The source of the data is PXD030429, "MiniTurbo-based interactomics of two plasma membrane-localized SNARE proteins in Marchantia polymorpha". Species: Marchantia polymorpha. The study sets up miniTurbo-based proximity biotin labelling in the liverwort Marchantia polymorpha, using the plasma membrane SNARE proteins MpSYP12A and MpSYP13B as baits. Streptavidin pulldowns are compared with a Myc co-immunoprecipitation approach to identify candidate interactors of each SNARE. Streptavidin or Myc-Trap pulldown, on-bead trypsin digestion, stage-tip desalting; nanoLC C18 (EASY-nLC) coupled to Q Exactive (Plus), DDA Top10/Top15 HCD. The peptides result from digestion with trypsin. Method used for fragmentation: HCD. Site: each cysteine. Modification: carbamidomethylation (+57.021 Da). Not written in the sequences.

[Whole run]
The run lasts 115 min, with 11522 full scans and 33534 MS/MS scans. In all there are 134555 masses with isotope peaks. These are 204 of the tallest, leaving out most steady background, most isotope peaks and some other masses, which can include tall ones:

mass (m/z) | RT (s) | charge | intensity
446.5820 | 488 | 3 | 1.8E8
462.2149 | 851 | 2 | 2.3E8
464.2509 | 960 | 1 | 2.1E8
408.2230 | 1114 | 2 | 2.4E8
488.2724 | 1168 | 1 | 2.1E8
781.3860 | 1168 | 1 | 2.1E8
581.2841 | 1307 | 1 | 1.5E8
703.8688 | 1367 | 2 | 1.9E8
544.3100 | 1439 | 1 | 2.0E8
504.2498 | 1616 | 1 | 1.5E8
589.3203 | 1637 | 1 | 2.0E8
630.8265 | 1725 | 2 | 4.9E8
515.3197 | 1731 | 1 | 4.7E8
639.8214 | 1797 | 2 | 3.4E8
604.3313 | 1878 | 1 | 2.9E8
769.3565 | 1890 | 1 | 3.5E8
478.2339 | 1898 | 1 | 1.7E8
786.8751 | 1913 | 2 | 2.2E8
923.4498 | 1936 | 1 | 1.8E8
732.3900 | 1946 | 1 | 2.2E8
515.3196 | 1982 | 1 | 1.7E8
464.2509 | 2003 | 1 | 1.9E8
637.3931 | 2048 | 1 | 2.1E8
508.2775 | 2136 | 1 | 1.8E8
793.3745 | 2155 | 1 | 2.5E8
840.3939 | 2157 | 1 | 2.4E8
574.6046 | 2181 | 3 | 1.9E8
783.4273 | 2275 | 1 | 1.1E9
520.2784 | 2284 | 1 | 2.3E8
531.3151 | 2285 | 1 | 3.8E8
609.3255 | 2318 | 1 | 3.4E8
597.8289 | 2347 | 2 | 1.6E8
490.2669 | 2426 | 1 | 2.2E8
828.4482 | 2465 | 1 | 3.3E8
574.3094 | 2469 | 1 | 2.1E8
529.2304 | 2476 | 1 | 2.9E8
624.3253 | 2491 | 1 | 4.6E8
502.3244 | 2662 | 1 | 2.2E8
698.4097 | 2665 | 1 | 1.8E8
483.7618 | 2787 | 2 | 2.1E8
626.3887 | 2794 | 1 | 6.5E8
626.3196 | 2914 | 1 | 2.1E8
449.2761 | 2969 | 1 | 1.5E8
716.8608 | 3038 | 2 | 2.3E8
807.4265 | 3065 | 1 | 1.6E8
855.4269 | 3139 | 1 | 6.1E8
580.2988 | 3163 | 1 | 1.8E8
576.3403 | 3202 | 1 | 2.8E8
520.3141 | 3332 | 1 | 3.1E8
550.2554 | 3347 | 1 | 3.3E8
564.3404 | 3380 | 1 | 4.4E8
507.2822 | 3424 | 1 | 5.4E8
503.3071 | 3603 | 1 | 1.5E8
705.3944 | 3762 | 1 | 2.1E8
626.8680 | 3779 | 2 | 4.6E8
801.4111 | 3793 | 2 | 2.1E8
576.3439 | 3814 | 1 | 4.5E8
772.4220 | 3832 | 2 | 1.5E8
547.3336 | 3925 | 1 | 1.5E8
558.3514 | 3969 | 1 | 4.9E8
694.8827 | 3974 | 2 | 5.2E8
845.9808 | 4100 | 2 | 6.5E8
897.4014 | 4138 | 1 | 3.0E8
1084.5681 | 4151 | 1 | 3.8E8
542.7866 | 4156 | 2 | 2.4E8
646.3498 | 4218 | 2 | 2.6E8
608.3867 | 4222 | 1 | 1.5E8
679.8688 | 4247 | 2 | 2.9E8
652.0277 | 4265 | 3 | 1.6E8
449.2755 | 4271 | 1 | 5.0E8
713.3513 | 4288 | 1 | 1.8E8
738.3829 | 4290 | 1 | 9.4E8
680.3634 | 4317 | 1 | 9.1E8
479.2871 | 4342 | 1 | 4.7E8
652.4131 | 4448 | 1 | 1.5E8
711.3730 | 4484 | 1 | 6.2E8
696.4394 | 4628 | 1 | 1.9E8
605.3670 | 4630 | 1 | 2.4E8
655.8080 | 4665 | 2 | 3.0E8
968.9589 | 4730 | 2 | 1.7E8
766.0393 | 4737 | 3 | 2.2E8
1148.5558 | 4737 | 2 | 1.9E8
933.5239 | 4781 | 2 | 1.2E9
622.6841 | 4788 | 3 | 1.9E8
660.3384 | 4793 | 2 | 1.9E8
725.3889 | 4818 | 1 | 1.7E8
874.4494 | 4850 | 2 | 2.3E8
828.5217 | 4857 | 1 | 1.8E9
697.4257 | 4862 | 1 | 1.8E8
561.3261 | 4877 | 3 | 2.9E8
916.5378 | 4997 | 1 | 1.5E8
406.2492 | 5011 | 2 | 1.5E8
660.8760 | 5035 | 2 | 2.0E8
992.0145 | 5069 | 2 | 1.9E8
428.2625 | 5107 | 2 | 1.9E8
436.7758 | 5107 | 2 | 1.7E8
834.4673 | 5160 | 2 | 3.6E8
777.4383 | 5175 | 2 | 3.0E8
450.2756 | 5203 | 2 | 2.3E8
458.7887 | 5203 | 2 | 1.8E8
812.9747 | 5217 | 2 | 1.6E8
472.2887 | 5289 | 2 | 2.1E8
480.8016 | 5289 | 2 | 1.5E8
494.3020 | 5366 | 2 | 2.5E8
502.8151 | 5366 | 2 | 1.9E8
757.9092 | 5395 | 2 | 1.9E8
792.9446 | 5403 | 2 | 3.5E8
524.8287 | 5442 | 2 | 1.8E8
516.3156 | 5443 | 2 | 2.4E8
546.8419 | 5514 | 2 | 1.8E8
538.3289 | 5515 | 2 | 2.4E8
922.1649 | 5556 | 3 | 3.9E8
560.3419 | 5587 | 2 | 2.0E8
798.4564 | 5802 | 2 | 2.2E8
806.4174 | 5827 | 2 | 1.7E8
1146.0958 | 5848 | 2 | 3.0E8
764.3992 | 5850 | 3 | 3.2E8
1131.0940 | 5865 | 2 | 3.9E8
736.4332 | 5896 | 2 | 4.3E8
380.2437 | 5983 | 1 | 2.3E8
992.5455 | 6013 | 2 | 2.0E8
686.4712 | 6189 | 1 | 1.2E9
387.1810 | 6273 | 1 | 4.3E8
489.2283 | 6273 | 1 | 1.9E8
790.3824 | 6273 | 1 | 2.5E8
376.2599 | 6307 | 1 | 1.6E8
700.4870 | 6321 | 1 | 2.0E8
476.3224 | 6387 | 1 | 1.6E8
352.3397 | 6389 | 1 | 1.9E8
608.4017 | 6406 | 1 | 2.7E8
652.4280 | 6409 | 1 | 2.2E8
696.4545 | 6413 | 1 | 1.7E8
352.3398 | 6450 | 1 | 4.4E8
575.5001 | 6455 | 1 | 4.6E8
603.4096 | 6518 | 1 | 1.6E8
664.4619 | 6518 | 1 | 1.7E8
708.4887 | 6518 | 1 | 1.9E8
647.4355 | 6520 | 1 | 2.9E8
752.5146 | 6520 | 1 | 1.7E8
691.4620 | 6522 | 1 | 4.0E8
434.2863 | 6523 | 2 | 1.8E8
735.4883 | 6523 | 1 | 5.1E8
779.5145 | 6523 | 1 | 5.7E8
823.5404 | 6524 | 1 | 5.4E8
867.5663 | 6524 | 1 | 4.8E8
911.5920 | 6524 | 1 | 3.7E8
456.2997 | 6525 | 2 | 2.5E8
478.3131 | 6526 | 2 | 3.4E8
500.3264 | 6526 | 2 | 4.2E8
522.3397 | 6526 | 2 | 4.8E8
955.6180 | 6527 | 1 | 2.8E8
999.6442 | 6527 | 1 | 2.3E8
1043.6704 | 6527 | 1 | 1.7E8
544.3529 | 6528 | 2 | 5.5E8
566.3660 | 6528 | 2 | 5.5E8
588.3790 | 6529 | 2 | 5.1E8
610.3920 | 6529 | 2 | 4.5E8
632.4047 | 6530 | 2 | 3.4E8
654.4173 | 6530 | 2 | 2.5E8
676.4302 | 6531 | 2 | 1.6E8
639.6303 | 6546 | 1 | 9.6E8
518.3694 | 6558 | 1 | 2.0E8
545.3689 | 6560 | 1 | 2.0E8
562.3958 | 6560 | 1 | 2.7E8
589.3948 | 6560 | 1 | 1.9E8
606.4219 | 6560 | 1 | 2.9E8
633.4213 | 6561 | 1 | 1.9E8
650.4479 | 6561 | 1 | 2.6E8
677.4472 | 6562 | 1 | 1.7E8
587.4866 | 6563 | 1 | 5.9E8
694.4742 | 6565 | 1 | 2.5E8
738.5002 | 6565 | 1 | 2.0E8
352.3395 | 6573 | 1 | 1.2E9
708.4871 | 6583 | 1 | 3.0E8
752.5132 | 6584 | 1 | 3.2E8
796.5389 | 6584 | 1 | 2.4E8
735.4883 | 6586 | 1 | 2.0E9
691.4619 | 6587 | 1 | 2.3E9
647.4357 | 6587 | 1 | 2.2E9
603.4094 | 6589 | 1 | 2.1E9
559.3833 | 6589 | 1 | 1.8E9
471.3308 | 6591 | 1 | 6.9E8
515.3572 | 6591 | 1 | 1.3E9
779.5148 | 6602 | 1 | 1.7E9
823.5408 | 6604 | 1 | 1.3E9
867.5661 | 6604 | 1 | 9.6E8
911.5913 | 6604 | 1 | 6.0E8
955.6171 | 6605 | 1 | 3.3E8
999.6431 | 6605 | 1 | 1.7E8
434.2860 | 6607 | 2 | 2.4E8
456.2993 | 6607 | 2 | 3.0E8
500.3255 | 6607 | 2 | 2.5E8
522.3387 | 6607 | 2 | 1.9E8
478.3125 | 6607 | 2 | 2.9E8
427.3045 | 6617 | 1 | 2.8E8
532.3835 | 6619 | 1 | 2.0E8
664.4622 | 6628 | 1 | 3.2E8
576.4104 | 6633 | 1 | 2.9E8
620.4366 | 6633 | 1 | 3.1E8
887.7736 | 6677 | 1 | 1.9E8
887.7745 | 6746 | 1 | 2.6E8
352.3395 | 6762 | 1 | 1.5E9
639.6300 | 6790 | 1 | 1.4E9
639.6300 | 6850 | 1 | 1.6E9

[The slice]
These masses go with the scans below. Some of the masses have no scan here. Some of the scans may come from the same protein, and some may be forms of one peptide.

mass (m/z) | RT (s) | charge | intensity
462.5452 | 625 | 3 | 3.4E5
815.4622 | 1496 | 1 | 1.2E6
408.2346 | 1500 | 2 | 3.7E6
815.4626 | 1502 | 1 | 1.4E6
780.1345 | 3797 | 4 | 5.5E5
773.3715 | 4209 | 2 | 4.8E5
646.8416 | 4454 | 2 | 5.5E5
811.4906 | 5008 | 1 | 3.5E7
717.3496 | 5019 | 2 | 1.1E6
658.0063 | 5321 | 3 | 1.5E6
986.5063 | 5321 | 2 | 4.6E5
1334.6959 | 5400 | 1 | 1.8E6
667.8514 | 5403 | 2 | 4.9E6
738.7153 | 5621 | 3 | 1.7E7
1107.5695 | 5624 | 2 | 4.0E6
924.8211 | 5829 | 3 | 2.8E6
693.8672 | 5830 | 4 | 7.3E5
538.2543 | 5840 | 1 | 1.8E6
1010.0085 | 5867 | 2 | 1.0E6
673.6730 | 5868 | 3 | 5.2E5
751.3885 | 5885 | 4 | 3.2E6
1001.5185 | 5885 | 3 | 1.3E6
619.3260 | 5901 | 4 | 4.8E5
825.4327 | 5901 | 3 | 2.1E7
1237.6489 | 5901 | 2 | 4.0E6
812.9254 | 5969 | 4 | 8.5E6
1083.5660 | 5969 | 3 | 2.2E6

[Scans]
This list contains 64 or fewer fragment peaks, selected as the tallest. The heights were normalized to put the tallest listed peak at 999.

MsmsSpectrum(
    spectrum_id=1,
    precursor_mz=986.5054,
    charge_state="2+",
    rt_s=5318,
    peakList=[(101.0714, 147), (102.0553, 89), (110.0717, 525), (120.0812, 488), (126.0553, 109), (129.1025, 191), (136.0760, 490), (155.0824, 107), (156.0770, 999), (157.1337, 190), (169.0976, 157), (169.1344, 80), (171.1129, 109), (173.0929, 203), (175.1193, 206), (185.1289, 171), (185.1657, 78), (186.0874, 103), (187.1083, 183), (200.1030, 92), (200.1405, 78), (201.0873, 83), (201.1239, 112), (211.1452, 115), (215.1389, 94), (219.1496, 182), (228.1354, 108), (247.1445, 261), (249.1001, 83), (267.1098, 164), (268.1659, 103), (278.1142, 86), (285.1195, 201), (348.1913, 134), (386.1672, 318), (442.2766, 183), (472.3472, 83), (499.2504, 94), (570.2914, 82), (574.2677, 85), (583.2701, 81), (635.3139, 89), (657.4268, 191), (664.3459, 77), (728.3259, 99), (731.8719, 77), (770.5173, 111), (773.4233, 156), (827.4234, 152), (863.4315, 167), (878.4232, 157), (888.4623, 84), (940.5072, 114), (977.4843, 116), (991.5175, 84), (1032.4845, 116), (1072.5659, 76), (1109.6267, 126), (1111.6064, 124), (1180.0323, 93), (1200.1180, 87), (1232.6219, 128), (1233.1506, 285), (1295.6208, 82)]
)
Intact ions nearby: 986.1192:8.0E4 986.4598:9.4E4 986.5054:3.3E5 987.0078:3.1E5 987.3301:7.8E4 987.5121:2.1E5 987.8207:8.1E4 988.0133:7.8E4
Peptide call: VFTEQAENLLKEAITEH [99%]
Protein: ATP synthase subunit alpha, chloroplastic (atpA, P06283)
Labelled peaks: 156.08: y1 | 110.07: immonium H | 120.08: immonium F | 386.17: y3 | 247.14: b2 | 173.09: internal AE-CO | 285.12: y2 | 157.13: internal AI-CO | 219.15: a2 | 185.13: internal AI | 863.43: y15^2 | 267.11: y2-H2O | 827.42: y7 | 101.07: immonium Q | 348.19: b3 | 940.51: y8 | 228.14: internal NL | 499.25: y4 | 215.14: internal IT | 200.10: internal QA | 102.06: immonium E | 201.09: internal AE | 570.29: y5 | 200.14: internal NL-CO

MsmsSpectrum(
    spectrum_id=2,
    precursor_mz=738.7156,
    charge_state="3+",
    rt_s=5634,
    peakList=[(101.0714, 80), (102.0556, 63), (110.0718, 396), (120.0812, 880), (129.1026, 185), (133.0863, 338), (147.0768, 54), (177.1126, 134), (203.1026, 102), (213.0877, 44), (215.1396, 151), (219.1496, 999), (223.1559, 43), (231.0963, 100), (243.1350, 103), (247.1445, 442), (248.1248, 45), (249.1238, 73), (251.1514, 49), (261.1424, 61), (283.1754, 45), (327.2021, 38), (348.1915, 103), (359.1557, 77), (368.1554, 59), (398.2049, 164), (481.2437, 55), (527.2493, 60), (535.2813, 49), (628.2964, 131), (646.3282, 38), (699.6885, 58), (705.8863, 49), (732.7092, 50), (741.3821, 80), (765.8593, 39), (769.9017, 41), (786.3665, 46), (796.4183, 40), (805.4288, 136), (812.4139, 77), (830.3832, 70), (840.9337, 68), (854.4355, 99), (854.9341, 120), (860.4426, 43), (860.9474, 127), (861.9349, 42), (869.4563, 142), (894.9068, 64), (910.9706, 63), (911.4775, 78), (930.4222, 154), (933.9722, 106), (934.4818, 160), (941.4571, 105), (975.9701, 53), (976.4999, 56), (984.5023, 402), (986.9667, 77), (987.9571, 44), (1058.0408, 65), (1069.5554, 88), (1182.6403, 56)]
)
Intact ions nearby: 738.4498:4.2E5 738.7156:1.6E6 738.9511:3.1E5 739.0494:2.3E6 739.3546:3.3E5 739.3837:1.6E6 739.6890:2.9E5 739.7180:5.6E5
Relative to scan 1, the neutral mass is about 242.13 Da heavier. The peaks in common include scan 1's b2 and b3. Moved by the same mass: that scan's y1 to 398.20 (y3 here), y2 to 527.25 (y4 here), y3 to 628.30 (y5 here), y4 to 741.38 (y6 here), y5 to 812.41 (y7 here).
Peptide call: VFTEQAENLLKEAITEHIE [99%]
Protein: ATP synthase subunit alpha, chloroplastic (atpA, P06283)
Labelled peaks: 219.15: a2 | 120.08: immonium F | 247.14: b2 | 984.50: y17^2 | 110.07: immonium H | 398.20: y3 | 934.48: y16^2 M+1 | 215.14: internal IT | 869.46: y15^2 | 805.43: y14^2 | 628.30: y5 | 860.95: y15-NH3^2 | 933.97: y16^2 | 941.46: y8 | 348.19: b3 | 243.14: y2-H2O | 203.10: internal TE-CO | 231.10: internal TE | 1069.56: y9 | 101.07: immonium Q | 741.38: y6 | 812.41: y7 | 359.16: internal TEQ | 249.12: internal FT | 1058.04: y18^2 | 102.06: immonium E | 261.14: y2 | 527.25: y4 | 368.16: internal TEH | 1182.64: y10 | 481.24: internal ITEH | 732.71: prec-H2O^3 | 251.15: internal HI | 535.28: y9^2 | 213.09: internal TE-H2O | 860.44: y15-H2O^2 | 223.16: internal HI-CO | 769.90: y13^2 | 796.42: y14-H2O^2

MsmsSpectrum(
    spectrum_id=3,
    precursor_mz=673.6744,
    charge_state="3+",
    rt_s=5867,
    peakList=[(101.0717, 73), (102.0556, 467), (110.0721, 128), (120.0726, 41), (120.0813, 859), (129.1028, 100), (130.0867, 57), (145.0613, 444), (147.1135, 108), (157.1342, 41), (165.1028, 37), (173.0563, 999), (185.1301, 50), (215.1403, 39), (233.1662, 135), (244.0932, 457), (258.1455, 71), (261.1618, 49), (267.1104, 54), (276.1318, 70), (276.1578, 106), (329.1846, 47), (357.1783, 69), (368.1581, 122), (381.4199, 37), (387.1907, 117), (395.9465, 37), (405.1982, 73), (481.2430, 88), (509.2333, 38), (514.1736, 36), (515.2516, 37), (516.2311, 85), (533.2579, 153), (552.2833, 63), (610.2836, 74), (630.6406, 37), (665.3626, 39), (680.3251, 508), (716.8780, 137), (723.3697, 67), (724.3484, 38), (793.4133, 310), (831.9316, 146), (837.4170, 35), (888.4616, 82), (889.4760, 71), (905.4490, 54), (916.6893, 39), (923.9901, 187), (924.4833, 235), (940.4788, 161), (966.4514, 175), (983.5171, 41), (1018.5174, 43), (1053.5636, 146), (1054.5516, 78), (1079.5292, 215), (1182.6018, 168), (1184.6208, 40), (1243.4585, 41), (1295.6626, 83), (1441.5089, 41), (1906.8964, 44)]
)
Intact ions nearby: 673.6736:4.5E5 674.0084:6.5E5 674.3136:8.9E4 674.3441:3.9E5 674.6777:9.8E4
Peptide call: (carb)-EAITEHIELFLFQEEK [90%]
Protein: ATP synthase subunit alpha, chloroplastic (atpA, P06283)
Labelled peaks: 173.06: b1 | 120.08: immonium F | 680.33: y5 | 102.06: immonium E | 244.09: b2 | 145.06: a1 | 793.41: y6 | 1079.53: b9 | 923.99: y15^2 | 966.45: b8 | 1182.60: y9 | 940.48: y7 | 533.26: y4 | 831.93: y13^2 | 1053.56: y8 | 716.88: y11^2 | 233.17: internal LF-CO | 110.07: immonium H | 368.16: internal TEH | 387.19: y3-H2O | 147.11: y1 | 276.16: y2 | 129.10: y1-H2O | 481.24: internal ITEH | 516.23: y4-NH3 | 888.46: y14^2 | 405.20: y3 | 101.07: immonium Q | 258.15: y2-H2O | 357.18: b3 | 130.09: y1-NH3 | 267.11: internal EH | 185.13: internal AI | 261.16: internal LF | 329.18: a3 | 157.13: internal AI-CO | 215.14: internal IT | 509.23: internal EHIE | 515.25: y4-H2O | 837.42: b7

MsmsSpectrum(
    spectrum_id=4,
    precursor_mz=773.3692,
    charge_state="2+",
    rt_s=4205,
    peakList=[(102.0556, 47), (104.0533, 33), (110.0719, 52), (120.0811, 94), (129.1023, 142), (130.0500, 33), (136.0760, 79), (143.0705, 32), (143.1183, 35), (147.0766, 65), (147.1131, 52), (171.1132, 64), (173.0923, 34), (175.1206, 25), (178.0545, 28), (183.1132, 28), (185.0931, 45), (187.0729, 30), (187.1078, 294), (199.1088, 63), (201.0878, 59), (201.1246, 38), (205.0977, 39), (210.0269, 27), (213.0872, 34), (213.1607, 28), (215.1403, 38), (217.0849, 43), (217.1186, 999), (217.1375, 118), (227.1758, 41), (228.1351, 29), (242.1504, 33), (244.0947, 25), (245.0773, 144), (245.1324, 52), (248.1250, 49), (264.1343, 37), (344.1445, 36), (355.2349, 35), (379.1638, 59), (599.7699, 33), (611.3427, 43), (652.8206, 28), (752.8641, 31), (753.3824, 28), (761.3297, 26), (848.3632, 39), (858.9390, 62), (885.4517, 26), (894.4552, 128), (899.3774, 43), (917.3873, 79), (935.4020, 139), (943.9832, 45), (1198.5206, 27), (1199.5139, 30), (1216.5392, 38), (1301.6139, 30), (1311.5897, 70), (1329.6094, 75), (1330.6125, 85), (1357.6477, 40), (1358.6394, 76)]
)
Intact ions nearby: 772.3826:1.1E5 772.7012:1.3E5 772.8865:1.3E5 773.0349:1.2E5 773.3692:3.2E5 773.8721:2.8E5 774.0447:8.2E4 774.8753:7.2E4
Peptide call: GFASGGHFSSPPSIPT [90%]
Protein: GATA-type domain-containing protein (Mp_4g11490, A0AAF6B8U2)
Labelled peaks: 217.12: y2 | 935.40: b10 | 120.08: immonium F | 1330.61: b14 M+1 | 917.39: b10-H2O | 1329.61: b14 | 199.11: y2-H2O | 110.07: immonium H | 102.06: y1-H2O | 185.09: internal SP | 611.34: y6 | 205.10: b2 | 848.36: b9 | 201.12: internal SI | 1216.54: b13 | 599.77: b13-H2O^2 | 1199.51: b13-H2O M+1 | 183.11: internal SI-H2O | 1198.52: b13-H2O | 761.33: b8

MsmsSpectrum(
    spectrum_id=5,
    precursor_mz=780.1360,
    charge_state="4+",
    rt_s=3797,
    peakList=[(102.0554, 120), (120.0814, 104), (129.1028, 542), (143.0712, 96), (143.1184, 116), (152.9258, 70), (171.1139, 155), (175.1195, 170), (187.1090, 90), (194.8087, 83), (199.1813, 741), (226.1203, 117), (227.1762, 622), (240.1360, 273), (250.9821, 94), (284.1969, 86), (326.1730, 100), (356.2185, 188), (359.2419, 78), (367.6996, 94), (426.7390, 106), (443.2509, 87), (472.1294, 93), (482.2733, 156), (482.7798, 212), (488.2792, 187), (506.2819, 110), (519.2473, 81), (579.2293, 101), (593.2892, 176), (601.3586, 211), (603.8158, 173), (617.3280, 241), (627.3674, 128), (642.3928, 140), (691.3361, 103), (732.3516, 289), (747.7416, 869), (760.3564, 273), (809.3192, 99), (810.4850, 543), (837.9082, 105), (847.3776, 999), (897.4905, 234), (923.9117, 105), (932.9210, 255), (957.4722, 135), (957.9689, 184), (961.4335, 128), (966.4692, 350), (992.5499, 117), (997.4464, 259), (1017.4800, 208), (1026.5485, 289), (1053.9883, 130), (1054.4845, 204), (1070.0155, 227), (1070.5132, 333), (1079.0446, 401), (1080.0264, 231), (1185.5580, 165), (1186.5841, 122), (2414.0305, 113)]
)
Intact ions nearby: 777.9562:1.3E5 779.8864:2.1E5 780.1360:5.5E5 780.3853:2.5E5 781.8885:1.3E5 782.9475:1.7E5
Peptide call: EKGEKPEVILEGENGHGGAPAGIDDEELAR isolated at M+1 [90%]
Protein: GATA-type domain-containing protein (Mp_4g11490, A0AAF6B8U2)
Labelled peaks: 847.38: y7 | 199.18: internal IL-CO | 227.18: internal IL | 1079.04: b22^2 | 966.47: b19^2 | 1070.51: y10-H2O | 732.35: y6 | 240.14: b2-H2O | 997.45: y20^2 | 932.92: y19^2 | 617.33: y5 | 1070.02: b22-H2O^2 | 1017.48: y9 | 1054.48: y21^2 M+1 | 356.22: internal ILE | 488.28: y4 | 957.97: b19-NH3^2 | 593.29: y11^2 | 175.12: y1 | 1185.56: y11 | 171.11: internal GI | 957.47: b19-H2O^2 | 1053.99: y21^2 | 102.06: a1 | 992.55: b9-H2O | 226.12: internal GAP | 143.12: internal GI-CO | 923.91: y19-H2O^2 | 326.17: b6-H2O^2 | 359.24: y3

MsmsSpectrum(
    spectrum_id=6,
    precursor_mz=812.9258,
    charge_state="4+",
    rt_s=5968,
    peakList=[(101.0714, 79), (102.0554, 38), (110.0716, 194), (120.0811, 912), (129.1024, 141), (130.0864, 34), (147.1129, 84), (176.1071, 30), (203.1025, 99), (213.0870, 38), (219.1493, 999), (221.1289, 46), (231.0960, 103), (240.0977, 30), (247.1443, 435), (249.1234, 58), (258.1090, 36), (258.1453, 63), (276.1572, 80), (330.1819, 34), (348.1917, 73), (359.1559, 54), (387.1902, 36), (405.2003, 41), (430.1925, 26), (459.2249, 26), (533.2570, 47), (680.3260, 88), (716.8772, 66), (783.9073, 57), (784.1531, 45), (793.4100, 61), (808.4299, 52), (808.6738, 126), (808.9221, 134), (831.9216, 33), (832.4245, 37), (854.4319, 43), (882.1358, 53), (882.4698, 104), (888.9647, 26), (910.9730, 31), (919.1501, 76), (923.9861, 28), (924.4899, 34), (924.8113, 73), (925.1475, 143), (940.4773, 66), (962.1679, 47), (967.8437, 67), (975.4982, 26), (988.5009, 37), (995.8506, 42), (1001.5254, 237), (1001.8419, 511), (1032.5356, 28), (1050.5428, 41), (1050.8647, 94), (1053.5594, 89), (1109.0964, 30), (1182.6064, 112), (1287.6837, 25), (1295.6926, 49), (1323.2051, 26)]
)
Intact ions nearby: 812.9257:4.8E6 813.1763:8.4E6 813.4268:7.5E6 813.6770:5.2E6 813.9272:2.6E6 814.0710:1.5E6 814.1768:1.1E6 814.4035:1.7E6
Against scan 2, this peptide measures about 1034.55 Da heavier. Shared peaks include scan 2's b2 and b3. Shifted by that mass: that scan's y2 to 1295.69 (y10 here).
Peptide call: VFTEQAENLLKEAITEHIELFLFQEEK [99%]
Protein: ATP synthase subunit alpha, chloroplastic (atpA, P06283)
Labelled peaks: 219.15: a2 | 120.08: immonium F | 247.14: b2 | 1001.53: y25^3 | 110.07: immonium H | 925.15: y23^3 M+1 | 129.10: y1-H2O | 808.92: prec-NH3^4 M+1 | 808.67: prec-NH3^4 | 1182.61: y9 | 882.47: y22^3 M+1 | 231.10: internal TE | 203.10: y3^2 | 1053.56: y8 | 680.33: y5 | 147.11: y1 | 276.16: y2 | 101.07: immonium Q | 348.19: b3 | 924.81: y23^3 | 967.84: y24^3 | 716.88: y11^2 | 940.48: y7 | 258.15: y2-H2O | 793.41: y6 | 249.12: internal FT | 359.16: internal TEQ | 882.14: y22^3 | 808.43: prec-H2O^4 | 1295.69: y10 | 533.26: y4 | 221.13: internal FT-CO | 1050.54: y26^3 | 405.20: y3 | 213.09: internal TE-H2O | 102.06: immonium E | 988.50: y16^2 | 832.42: y13^2 M+1 | 258.11: internal EQ | 387.19: y3-H2O | 130.09: y1-NH3 | 924.49: y15^2 M+1 | 330.18: b3-H2O | 831.92: y13^2 | 240.10: internal EQ-H2O | 1109.10: y18^2 | 923.99: y15^2 | 459.22: b4-H2O | 430.19: internal TEQA

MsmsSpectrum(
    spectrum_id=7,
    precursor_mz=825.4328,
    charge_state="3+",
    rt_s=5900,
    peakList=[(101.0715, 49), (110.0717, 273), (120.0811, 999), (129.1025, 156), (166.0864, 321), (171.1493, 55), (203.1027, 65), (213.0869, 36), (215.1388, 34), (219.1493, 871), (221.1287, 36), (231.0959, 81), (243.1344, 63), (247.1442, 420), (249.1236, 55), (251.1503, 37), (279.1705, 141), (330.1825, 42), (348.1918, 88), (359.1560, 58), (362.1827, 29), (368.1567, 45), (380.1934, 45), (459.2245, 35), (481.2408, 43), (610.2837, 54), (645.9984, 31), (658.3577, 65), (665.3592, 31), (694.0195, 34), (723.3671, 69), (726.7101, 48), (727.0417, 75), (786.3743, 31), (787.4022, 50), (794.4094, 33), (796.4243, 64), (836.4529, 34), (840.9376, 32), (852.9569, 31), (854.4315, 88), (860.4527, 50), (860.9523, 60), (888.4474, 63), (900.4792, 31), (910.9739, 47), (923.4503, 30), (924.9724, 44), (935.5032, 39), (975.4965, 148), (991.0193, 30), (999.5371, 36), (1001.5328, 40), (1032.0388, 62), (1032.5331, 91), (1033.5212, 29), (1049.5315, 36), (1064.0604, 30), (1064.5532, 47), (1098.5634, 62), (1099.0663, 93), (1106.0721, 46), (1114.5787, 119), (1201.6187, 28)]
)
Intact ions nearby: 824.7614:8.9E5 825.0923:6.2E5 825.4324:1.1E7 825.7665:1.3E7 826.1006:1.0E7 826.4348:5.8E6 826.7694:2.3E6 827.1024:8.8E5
Relative to scan 2, this peptide measures about 260.15 Da heavier. The peaks in common include that scan's b2 and b3. Moved by the same mass: scan 2's y3 to 658.36 (y5 here), y4 to 787.40 (y6 here), y5 to 888.45 (y7 here), y6 to 1001.53 (y8 here), y8 to 1201.62 (y10 here).
Peptide call: VFTEQAENLLKEAITEHIELF [99%]
Protein: ATP synthase subunit alpha, chloroplastic (atpA, P06283)
Labelled peaks: 120.08: immonium F | 219.15: a2 | 247.14: b2 | 166.09: y1 | 110.07: immonium H | 279.17: y2 | 1114.58: y19^2 | 1099.07: b19^2 M+1 | 348.19: b3 | 231.10: internal TE | 203.10: internal TE-CO | 658.36: y5 | 888.45: y7 | 243.13: internal IE | 1098.56: b19^2 | 359.16: internal TEQ | 249.12: internal FT | 787.40: y6 | 101.07: immonium Q | 1064.55: y18^2 M+1 | 1106.07: y19-NH3^2 | 380.19: internal EHI | 368.16: internal TEH | 481.24: internal ITEH | 330.18: b3-H2O | 1001.53: y8 | 935.50: y16^2 | 251.15: internal HI | 999.54: y17^2 | 213.09: internal TE-H2O | 221.13: internal FT-CO | 459.22: b4-H2O | 215.14: internal IT | 665.36: y11^2 | 1064.06: y18^2 | 991.02: y17-NH3^2 | 362.18: internal EHI-H2O | 1201.62: y10

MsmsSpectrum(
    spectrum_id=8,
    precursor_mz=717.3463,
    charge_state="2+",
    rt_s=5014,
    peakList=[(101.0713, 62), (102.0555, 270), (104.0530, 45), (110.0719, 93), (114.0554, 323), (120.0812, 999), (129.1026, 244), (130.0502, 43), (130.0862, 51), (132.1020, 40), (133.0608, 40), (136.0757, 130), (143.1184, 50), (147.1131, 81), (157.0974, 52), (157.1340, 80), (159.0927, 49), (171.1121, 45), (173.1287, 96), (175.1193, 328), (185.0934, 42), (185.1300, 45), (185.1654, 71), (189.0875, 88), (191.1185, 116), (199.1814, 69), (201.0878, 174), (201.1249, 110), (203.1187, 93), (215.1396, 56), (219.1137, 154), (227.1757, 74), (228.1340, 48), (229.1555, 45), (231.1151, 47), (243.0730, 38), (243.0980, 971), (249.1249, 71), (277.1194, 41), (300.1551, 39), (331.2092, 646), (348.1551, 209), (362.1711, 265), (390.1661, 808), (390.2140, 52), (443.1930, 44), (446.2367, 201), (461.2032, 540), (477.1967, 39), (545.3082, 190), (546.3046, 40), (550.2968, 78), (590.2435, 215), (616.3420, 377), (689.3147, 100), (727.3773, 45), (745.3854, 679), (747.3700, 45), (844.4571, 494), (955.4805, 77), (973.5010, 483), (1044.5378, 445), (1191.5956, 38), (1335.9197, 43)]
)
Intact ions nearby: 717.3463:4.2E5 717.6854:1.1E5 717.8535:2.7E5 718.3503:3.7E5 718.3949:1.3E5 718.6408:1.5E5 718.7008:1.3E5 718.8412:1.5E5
Peptide call: (ac)-AEFAEVEAVDGVR [99%]
Protein: Protein transport protein SEC23 (Mp_7g12190, A0AAF6BYP1)
Labelled peaks: 120.08: immonium F | 243.10: b2 | 390.17: b3 | 745.39: y7 | 331.21: y3 | 461.20: b4 | 844.46: y8 | 973.50: y9 | 1044.54: y10 | 616.34: y6 | 175.12: y1 | 114.06: b1 | 102.06: immonium E | 362.17: a3 | 129.10: internal GV-CO | 590.24: b5 | 348.16: internal EFA | 446.24: y4 | 545.31: y5 | 201.09: internal AE | 219.11: internal FA | 191.12: internal FA-CO | 689.31: b6 | 955.48: y9-H2O | 249.12: internal EF-CO | 157.10: internal GV | 143.12: internal AV-CO | 727.38: y7-H2O | 171.11: internal AV | 443.19: b4-H2O | 277.12: internal EF | 477.20: internal EFAE | 300.16: internal AEV | 1191.60: y11

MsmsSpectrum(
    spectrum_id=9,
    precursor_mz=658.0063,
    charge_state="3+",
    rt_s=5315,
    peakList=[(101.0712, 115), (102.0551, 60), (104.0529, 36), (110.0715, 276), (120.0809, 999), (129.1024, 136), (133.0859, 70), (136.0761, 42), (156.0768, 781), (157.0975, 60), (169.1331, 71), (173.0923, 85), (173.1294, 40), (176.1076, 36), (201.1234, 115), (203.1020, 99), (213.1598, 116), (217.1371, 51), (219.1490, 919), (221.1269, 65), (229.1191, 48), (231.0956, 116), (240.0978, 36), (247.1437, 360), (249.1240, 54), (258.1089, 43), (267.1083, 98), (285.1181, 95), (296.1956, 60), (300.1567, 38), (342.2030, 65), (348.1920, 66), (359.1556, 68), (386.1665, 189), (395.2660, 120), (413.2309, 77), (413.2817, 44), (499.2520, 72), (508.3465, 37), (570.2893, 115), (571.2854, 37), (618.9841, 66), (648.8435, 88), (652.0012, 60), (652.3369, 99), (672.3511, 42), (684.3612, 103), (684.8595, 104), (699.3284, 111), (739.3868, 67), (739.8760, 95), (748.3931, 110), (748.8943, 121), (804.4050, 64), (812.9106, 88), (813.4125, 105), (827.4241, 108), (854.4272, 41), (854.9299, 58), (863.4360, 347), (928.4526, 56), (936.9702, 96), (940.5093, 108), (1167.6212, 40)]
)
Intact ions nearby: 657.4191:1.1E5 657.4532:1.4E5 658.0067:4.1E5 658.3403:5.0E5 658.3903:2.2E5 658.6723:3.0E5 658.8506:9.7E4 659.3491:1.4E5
Same neutral mass as scan 1, in a different charge state and at about the same time. Recurring here: that scan's y1, y2, y3, y4, y5, y7, y8 and y15^2.
Peptide call: VFTEQAENLLKEAITEH [99%]
Protein: ATP synthase subunit alpha, chloroplastic (atpA, P06283)
Labelled peaks: 120.08: immonium F | 219.15: a2 | 156.08: y1 | 247.14: b2 | 863.44: y15^2 | 110.07: immonium H | 386.17: y3 | 748.89: y13^2 M+1 | 231.10: internal TE | 101.07: immonium Q | 570.29: y5 | 699.33: y6 | 748.39: y13^2 | 940.51: y8 | 827.42: y7 | 813.41: y14^2 M+1 | 684.86: y12^2 M+1 | 684.36: y12^2 | 203.10: internal TE-CO | 652.34: prec-H2O^3 M+1 | 267.11: y2-H2O | 936.97: y16^2 | 285.12: y2 | 739.88: y13-NH3^2 | 648.84: y11^2 | 812.91: y14^2 | 499.25: y4 | 359.16: internal TEQ | 739.39: y13-H2O^2 | 348.19: b3 | 221.13: internal FT-CO | 804.41: y14-NH3^2 | 652.00: prec-H2O^3 | 102.06: immonium E | 854.93: y15-NH3^2 | 928.45: y16-NH3^2 | 249.12: internal FT | 258.11: internal EQ | 854.43: y15-H2O^2 | 240.10: internal EQ-H2O

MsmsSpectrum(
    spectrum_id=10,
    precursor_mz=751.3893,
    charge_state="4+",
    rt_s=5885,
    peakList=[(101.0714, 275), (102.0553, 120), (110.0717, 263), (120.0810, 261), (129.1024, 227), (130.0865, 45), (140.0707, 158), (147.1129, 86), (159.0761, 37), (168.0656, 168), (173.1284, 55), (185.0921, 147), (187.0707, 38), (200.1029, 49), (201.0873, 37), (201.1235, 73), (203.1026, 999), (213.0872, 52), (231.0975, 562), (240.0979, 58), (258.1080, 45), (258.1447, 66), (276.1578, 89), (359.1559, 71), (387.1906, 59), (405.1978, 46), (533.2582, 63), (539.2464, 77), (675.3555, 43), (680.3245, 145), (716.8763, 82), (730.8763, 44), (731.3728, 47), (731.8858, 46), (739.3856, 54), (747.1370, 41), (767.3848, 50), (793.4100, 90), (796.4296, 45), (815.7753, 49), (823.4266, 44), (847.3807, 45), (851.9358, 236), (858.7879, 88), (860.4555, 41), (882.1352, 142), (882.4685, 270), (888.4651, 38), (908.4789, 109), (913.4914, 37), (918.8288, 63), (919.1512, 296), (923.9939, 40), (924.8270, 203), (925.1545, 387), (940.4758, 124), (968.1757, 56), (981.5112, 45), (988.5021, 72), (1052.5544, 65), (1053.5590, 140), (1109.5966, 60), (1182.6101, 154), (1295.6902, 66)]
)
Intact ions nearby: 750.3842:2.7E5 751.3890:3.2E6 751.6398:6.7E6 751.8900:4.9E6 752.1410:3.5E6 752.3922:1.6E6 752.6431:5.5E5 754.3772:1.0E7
Relative to scan 6, the neutral mass is about 246.15 Da lighter. Recurring here: that scan's y8, y9, y10, y11^2, y15^2, y16^2, y22^3 and y23^3.
Peptide call: TEQAENLLKEAITEHIELFLFQEEK [99%]
Protein: ATP synthase subunit alpha, chloroplastic (atpA, P06283)
Labelled peaks: 203.10: y3^2 | 231.10: b2 | 925.15: y23^3 M+1 | 101.07: immonium Q | 882.47: y22^3 M+1 | 110.07: immonium H | 120.08: immonium F | 129.10: y1-H2O | 924.83: y23^3 | 1182.61: y9 | 680.32: y5 | 882.14: y22^3 | 1053.56: y8 | 940.48: y7 | 102.06: immonium E | 793.41: y6 | 276.16: y2 | 147.11: y1 | 716.88: y11^2 | 988.50: y16^2 | 359.16: b3 | 258.14: y2-H2O | 1295.69: y10 | 1052.55: y17^2 | 533.26: y4 | 387.19: y3-H2O | 240.10: internal EQ-H2O | 213.09: b2-H2O | 200.10: internal QA | 405.20: y3 | 130.09: y1-NH3 | 258.11: internal EQ | 747.14: prec-NH3^4 | 923.99: y15^2 | 888.47: y14^2 | 201.09: internal AE

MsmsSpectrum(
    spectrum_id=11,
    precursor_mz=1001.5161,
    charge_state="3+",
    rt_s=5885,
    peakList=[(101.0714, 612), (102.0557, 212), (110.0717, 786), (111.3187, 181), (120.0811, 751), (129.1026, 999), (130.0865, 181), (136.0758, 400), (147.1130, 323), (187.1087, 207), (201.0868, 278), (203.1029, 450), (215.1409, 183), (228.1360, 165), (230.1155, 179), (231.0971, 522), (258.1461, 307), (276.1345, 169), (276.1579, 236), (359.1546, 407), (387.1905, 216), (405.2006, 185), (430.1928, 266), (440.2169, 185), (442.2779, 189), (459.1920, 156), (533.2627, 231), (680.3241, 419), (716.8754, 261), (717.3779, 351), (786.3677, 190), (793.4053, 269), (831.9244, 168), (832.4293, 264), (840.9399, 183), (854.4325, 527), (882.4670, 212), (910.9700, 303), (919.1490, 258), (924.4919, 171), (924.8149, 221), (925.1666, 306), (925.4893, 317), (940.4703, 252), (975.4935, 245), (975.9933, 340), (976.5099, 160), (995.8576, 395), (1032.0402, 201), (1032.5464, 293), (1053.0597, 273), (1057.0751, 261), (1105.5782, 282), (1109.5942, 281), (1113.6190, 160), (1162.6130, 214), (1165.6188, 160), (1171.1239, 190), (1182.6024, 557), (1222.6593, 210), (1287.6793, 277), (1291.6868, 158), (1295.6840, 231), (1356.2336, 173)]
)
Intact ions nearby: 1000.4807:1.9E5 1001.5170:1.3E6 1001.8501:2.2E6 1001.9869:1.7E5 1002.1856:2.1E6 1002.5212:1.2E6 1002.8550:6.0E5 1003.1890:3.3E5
The same neutral mass as scan 10, at another charge and at about the same time. Shared peaks include scan 10's y4, y5, y6, y7, y9, y10, y11^2 and y23^3.
Peptide call: TEQAENLLKEAITEHIELFLFQEEK [99%]
Protein: ATP synthase subunit alpha, chloroplastic (atpA, P06283)
Labelled peaks: 129.10: y1-H2O | 110.07: immonium H | 120.08: immonium F | 101.07: immonium Q | 1182.60: y9 | 854.43: b15^2 | 231.10: b2 | 203.10: y3^2 | 680.32: y5 | 359.15: b3 | 717.38: y11^2 M+1 | 975.99: b17^2 M+1 | 147.11: y1 | 258.15: y2-H2O | 910.97: b16^2 | 1032.55: b18^2 M+1 | 1105.58: b19^2 | 201.09: internal AE | 793.41: y6 | 430.19: b4 | 832.43: y13^2 M+1 | 716.88: y11^2 | 940.47: y7 | 975.49: b17^2 | 276.16: y2 | 533.26: y4 | 1295.68: y10 | 924.81: y23^3 | 387.19: y3-H2O | 102.06: immonium E | 1222.66: y20^2 | 1032.04: b18^2 | 786.37: b7 | 405.20: y3 | 215.14: internal IT | 130.09: y1-NH3 | 276.13: internal FQ | 831.92: y13^2 | 228.14: internal NL | 1165.62: y19^2

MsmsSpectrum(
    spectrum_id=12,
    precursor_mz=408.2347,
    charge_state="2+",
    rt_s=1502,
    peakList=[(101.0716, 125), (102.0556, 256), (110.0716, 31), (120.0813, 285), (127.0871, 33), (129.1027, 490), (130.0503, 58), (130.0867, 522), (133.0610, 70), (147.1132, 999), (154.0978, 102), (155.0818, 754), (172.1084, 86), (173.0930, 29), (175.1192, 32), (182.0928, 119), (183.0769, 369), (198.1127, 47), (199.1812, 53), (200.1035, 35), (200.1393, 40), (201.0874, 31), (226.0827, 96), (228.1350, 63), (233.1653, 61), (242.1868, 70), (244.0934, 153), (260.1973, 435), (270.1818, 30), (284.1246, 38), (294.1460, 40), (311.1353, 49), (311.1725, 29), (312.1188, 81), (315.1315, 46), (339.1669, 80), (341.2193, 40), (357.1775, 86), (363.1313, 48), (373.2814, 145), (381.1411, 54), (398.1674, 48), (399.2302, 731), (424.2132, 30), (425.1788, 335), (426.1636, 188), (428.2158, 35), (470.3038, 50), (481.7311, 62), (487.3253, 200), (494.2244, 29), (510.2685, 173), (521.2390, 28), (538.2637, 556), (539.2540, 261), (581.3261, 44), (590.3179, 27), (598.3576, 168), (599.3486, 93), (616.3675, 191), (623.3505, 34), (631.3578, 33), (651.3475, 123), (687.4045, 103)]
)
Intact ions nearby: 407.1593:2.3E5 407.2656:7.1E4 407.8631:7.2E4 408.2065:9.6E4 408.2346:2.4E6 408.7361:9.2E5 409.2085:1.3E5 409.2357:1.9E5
Peptide call: QAENLLK [99%]
Protein: ATP synthase subunit alpha, chloroplastic (atpA, P06283)
Labelled peaks: 147.11: y1 | 399.23: prec-H2O^2 | 538.26: b5-H2O | 130.09: y1-NH3 | 129.10: y1-H2O | 260.20: y2 | 183.08: b2-NH3 | 425.18: b4-H2O | 102.06: immonium E | 487.33: y4 | 616.37: y5 | 426.16: b4-NH3 | 598.36: y5-H2O | 244.09: internal EN | 373.28: y3 | 101.07: a1 | 651.35: b6-H2O | 182.09: b2-H2O | 687.40: y6 | 226.08: internal EN-H2O | 172.11: a2 | 357.18: internal ENL | 312.12: b3-NH3 | 339.17: internal ENL-H2O | 242.19: y2-H2O | 228.14: internal NL | 311.14: b3-H2O | 315.13: internal AEN | 200.14: internal NL-CO | 341.22: internal NLL | 200.10: b2 | 428.22: internal AENL | 201.09: internal AE | 173.09: internal AE-CO

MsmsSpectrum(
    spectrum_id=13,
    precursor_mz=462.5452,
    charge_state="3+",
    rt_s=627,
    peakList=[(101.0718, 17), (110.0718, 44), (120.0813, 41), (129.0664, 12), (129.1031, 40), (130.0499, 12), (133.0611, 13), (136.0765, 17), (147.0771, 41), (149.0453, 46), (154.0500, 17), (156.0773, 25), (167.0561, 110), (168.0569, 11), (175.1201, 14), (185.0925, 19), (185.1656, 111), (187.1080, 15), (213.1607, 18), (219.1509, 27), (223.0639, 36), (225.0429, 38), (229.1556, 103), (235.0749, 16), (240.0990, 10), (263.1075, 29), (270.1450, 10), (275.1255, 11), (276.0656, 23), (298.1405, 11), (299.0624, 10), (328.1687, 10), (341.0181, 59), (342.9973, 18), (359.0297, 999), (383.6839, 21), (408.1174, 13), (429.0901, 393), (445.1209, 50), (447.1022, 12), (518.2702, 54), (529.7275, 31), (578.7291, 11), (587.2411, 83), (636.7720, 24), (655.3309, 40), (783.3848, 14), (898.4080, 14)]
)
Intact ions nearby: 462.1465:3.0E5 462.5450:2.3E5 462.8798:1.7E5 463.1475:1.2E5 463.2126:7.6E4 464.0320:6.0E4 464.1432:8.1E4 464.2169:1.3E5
Peptide call: LVDCDQHGSQAR [99%]
Protein: Protein transport protein SEC23 (Mp_7g12190, A0AAF6BYP1)
Labelled peaks: 185.17: a2 | 587.24: y10^2 | 518.27: y5 | 110.07: immonium H | 655.33: y6 | 529.73: y9^2 | 636.77: y11^2 | 383.68: y7-NH3^2 | 213.16: b2 | 101.07: immonium Q | 175.12: y1 | 783.38: y7 | 898.41: y8 | 578.73: y10-NH3^2 | 328.17: y6^2

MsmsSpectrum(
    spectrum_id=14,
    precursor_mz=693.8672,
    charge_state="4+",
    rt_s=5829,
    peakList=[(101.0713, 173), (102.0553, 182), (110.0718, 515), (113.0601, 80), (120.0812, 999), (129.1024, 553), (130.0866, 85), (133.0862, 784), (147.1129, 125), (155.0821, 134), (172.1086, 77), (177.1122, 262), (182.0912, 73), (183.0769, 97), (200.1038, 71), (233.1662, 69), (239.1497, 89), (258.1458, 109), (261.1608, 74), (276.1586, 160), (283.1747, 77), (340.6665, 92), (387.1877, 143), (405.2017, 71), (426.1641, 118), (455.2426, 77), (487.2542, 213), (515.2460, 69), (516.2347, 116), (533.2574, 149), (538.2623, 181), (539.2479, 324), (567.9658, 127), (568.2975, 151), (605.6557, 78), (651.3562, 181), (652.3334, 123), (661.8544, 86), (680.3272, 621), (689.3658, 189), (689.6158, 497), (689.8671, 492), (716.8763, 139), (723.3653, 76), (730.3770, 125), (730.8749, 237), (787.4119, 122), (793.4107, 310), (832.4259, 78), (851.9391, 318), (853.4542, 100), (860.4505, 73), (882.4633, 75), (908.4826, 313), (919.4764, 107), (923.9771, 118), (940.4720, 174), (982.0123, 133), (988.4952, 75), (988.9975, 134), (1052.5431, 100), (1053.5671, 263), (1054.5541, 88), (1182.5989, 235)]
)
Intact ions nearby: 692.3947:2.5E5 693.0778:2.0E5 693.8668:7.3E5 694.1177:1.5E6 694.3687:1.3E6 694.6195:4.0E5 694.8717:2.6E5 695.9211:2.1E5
Against scan 11, this peptide measures about 230.09 Da lighter. Recurring here: scan 11's y2, y3, y4, y5, y6, y7, y9 and y11^2. Moved by the same mass, divided by the ion's charge: scan 11's b4 to 200.10 (b2 here), b17^2 to 860.45 (b15^2 here).
Peptide call: QAENLLKEAITEHIELFLFQEEK [99%]
Protein: ATP synthase subunit alpha, chloroplastic (atpA, P06283)
Labelled peaks: 120.08: immonium F | 680.33: y5 | 129.10: y1-H2O | 110.07: immonium H | 689.62: prec-NH3^4 | 689.87: prec-NH3^4 M+1 | 539.25: b5-NH3 | 851.94: b15-NH3^2 | 908.48: b8-H2O | 793.41: y6 | 1053.57: y8 | 730.87: b13-NH3^2 | 1182.60: y9 | 689.37: prec-H2O^4 | 102.06: immonium E | 651.36: b6-H2O | 538.26: b5-H2O | 940.47: y7 | 101.07: a1 | 276.16: y2 | 533.26: y4 | 387.19: y3-H2O | 716.88: y11^2 | 989.00: y16^2 M+1 | 982.01: b17-NH3^2 | 147.11: y1 | 730.38: b13-H2O^2 | 652.33: b6-NH3 | 787.41: b14-NH3^2 | 923.98: y15^2 | 426.16: b4-NH3 | 516.23: y4-NH3 | 258.15: y2-H2O | 1052.54: y17^2 | 183.08: b2-NH3 | 340.67: y5^2 | 661.85: b12-H2O^2 | 130.09: y1-NH3 | 172.11: a2 | 455.24: b8-NH3^2 | 988.50: y16^2 | 261.16: internal LF | 182.09: b2-H2O | 860.45: b15^2 | 200.10: b2 | 405.20: y3 | 233.17: internal LF-CO | 515.25: y4-H2O

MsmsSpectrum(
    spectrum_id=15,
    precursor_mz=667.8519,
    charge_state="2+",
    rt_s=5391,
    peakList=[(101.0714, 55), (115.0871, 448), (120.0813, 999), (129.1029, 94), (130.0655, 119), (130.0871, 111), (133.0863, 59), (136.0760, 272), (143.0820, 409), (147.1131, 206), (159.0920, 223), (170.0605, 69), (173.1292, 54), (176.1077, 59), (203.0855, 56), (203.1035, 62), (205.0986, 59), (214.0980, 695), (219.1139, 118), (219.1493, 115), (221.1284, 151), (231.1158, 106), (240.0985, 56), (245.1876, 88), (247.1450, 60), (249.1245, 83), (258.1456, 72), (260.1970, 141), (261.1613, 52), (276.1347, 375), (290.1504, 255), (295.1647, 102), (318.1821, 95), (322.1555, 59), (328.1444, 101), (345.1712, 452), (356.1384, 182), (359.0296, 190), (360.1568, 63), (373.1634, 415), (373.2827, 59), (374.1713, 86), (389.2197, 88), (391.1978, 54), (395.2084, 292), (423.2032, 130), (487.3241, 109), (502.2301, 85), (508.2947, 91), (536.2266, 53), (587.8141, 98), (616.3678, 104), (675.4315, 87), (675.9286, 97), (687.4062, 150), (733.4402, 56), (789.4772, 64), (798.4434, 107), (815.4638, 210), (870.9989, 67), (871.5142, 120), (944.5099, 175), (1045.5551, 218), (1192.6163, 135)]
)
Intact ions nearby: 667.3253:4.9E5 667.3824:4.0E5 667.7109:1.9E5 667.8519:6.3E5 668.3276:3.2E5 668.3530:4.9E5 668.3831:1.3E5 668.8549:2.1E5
Relative to scan 12, the neutral mass is about 519.23 Da heavier. Shared peaks include that scan's y1, y2, y3, y4, y5 and y6.
Peptide call: (carb)-VFTEQAENLLK [90%]
Protein: ATP synthase subunit alpha, chloroplastic (atpA, P06283)
Labelled peaks: 120.08: immonium F | 115.09: a1 | 143.08: b1 | 290.15: b2 | 1045.56: y9 | 815.46: y7 | 147.11: y1 | 944.51: y8 | 221.13: internal FT-CO | 687.41: y6 | 260.20: y2 | 1192.62: y10 | 130.09: y1-NH3 | 487.32: y4 | 798.44: y7-NH3 | 616.37: y5 | 587.81: y10-H2O^2 | 129.10: y1-H2O | 502.23: b4-H2O | 249.12: internal FT | 373.28: y3 | 101.07: immonium Q | 391.20: b3

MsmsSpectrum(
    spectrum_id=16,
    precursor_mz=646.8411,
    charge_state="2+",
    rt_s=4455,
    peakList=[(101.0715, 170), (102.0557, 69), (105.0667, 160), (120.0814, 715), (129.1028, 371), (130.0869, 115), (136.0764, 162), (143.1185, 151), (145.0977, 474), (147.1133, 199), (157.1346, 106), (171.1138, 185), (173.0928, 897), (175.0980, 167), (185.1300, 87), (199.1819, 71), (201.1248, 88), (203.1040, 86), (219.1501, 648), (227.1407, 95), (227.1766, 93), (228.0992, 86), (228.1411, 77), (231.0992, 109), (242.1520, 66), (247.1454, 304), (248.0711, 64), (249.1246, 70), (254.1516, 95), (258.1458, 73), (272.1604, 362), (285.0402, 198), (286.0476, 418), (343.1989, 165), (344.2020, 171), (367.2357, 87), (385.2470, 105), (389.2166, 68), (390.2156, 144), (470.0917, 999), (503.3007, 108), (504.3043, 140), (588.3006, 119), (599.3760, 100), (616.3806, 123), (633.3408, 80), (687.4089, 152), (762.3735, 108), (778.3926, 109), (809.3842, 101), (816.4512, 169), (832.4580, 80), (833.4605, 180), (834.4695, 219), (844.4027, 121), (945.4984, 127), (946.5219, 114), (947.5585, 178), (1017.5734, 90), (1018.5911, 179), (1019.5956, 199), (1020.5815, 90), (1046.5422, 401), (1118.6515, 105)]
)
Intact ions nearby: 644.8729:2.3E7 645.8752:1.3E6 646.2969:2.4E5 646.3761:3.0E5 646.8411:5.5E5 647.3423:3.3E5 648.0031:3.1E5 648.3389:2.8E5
Peptide call: VFTEQ(deam)AENLLK [99%]
Protein: ATP synthase subunit alpha, chloroplastic (atpA, P06283)
Labelled peaks: 120.08: immonium F | 219.15: a2 | 1046.54: y9 | 129.10: y1-H2O | 247.15: b2 | 147.11: y1 | 344.20: y6^2 | 816.45: y7 | 687.41: y6 | 945.50: y8 | 588.30: y10-H2O^2 | 130.09: y1-NH3 | 102.06: immonium E

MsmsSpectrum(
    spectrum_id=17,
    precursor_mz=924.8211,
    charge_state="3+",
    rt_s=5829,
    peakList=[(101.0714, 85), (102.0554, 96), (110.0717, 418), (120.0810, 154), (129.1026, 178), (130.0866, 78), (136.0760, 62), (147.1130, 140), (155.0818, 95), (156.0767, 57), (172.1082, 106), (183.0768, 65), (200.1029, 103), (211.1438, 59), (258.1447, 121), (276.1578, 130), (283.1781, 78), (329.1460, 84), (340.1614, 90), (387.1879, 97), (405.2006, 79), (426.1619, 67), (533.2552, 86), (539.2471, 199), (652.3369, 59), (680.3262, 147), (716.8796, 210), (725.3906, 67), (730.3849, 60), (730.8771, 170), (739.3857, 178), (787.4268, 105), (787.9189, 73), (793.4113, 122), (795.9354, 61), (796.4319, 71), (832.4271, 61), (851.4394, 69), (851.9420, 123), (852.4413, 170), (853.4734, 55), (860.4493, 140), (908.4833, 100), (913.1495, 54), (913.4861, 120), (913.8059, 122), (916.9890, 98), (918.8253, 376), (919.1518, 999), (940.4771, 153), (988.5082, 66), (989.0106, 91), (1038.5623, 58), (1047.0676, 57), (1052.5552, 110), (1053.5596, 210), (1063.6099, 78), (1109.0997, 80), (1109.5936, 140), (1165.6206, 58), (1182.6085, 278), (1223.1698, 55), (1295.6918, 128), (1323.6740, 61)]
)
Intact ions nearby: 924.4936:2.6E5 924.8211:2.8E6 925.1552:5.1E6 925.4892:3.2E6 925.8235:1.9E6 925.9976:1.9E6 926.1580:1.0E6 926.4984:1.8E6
Same neutral mass as scan 14, in a different charge state and at about the same time. Recurring here: that scan's y5, y6, y7, y8, y9, y11^2, y16^2 and y17^2.
Peptide call: QAENLLKEAITEHIELFLFQEEK [99%]
Protein: ATP synthase subunit alpha, chloroplastic (atpA, P06283)
Labelled peaks: 919.15: prec-NH3^3 | 110.07: immonium H | 918.83: prec-H2O^3 | 1182.61: y9 | 1053.56: y8 | 716.88: y11^2 | 539.25: b5-NH3 | 739.39: b13^2 | 129.10: y1-H2O | 730.88: b13-NH3^2 | 852.44: b15-NH3^2 M+1 | 120.08: immonium F | 940.48: y7 | 680.33: y5 | 1109.59: y18^2 M+1 | 860.45: b15^2 | 147.11: y1 | 276.16: y2 | 1295.69: y10 | 851.94: b15-NH3^2 | 793.41: y6 | 258.14: y2-H2O | 1052.56: y17^2 | 172.11: a2 | 787.43: b14-NH3^2 | 200.10: b2 | 908.48: b8-H2O | 916.99: b16^2 | 387.19: y3-H2O | 102.06: immonium E | 989.01: y16^2 M+1 | 533.26: y4 | 101.07: a1 | 329.15: b3 | 1109.10: y18^2 | 405.20: y3 | 130.09: y1-NH3 | 796.43: b14^2 M+1 | 851.44: b15-H2O^2 | 426.16: b4-NH3 | 988.51: y16^2 | 183.08: b2-NH3 | 1323.67: b12-NH3 | 795.94: b14^2 | 730.38: b13-H2O^2 | 652.34: b6-NH3 | 1038.56: b18-NH3^2 | 1047.07: b18^2

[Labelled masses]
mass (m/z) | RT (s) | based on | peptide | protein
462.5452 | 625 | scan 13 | LVDCDQHGSQAR | Protein transport protein SEC23 (A0AAF6BYP1)
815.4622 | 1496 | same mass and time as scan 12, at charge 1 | QAENLLK | atpA
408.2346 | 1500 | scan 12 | QAENLLK | atpA
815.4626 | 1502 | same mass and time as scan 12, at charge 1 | QAENLLK | atpA
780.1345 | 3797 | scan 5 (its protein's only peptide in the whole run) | EKGEKPEVILEGENGHGGAPAGIDDEELAR isolated at M+1 | GATA-type domain-containing protein (A0AAF6B8U2) (rests on one peptide)
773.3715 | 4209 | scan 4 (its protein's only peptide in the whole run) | GFASGGHFSSPPSIPT | GATA-type domain-containing protein (A0AAF6B8U2) (rests on one peptide)
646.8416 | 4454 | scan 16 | VFTEQ(deam)AENLLK | atpA
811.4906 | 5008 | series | probably a PEG-type polymer or detergent, one of a series with steps of C2H4O | -
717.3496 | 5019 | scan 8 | (ac)-AEFAEVEAVDGVR | Protein transport protein SEC23 (A0AAF6BYP1)
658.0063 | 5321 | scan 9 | VFTEQAENLLKEAITEH | atpA
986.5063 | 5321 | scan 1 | VFTEQAENLLKEAITEH | atpA
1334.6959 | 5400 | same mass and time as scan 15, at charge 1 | (carb)-VFTEQAENLLK | atpA
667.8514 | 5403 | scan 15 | (carb)-VFTEQAENLLK | atpA
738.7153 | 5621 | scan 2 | VFTEQAENLLKEAITEHIE | atpA
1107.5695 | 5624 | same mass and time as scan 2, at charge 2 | VFTEQAENLLKEAITEHIE | atpA
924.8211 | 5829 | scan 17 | QAENLLKEAITEHIELFLFQEEK | atpA
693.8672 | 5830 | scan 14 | QAENLLKEAITEHIELFLFQEEK | atpA
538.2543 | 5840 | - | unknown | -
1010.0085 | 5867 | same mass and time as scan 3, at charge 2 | (carb)-EAITEHIELFLFQEEK | atpA
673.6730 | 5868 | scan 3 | (carb)-EAITEHIELFLFQEEK | atpA
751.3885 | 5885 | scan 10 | TEQAENLLKEAITEHIELFLFQEEK | atpA
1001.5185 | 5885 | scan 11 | TEQAENLLKEAITEHIELFLFQEEK | atpA
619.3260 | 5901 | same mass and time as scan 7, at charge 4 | VFTEQAENLLKEAITEHIELF | atpA
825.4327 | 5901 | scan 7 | VFTEQAENLLKEAITEHIELF | atpA
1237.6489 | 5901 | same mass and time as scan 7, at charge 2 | VFTEQAENLLKEAITEHIELF | atpA
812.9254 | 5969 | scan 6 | VFTEQAENLLKEAITEHIELFLFQEEK | atpA
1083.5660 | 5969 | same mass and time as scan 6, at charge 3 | VFTEQAENLLKEAITEHIELFLFQEEK | atpA

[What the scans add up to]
- Scans 1, 2, 3, 6, 7, 9, 10, 11, 12, 14, 15, 16 and 17: 9 peptides of ATP synthase subunit alpha, chloroplastic (atpA, P06283). These scans cover residues 481-507 of its 507 residues.
- Scans 4 and 5: 2 peptides of GATA-type domain-containing protein (Mp_4g11490, A0AAF6B8U2). These scans cover residues 361-390 and 744-759 of its 759 residues.
- Scans 8 and 13: 2 peptides of Protein transport protein SEC23 (Mp_7g12190, A0AAF6BYP1). These scans cover residues 2-14 and 710-721 of its 767 residues.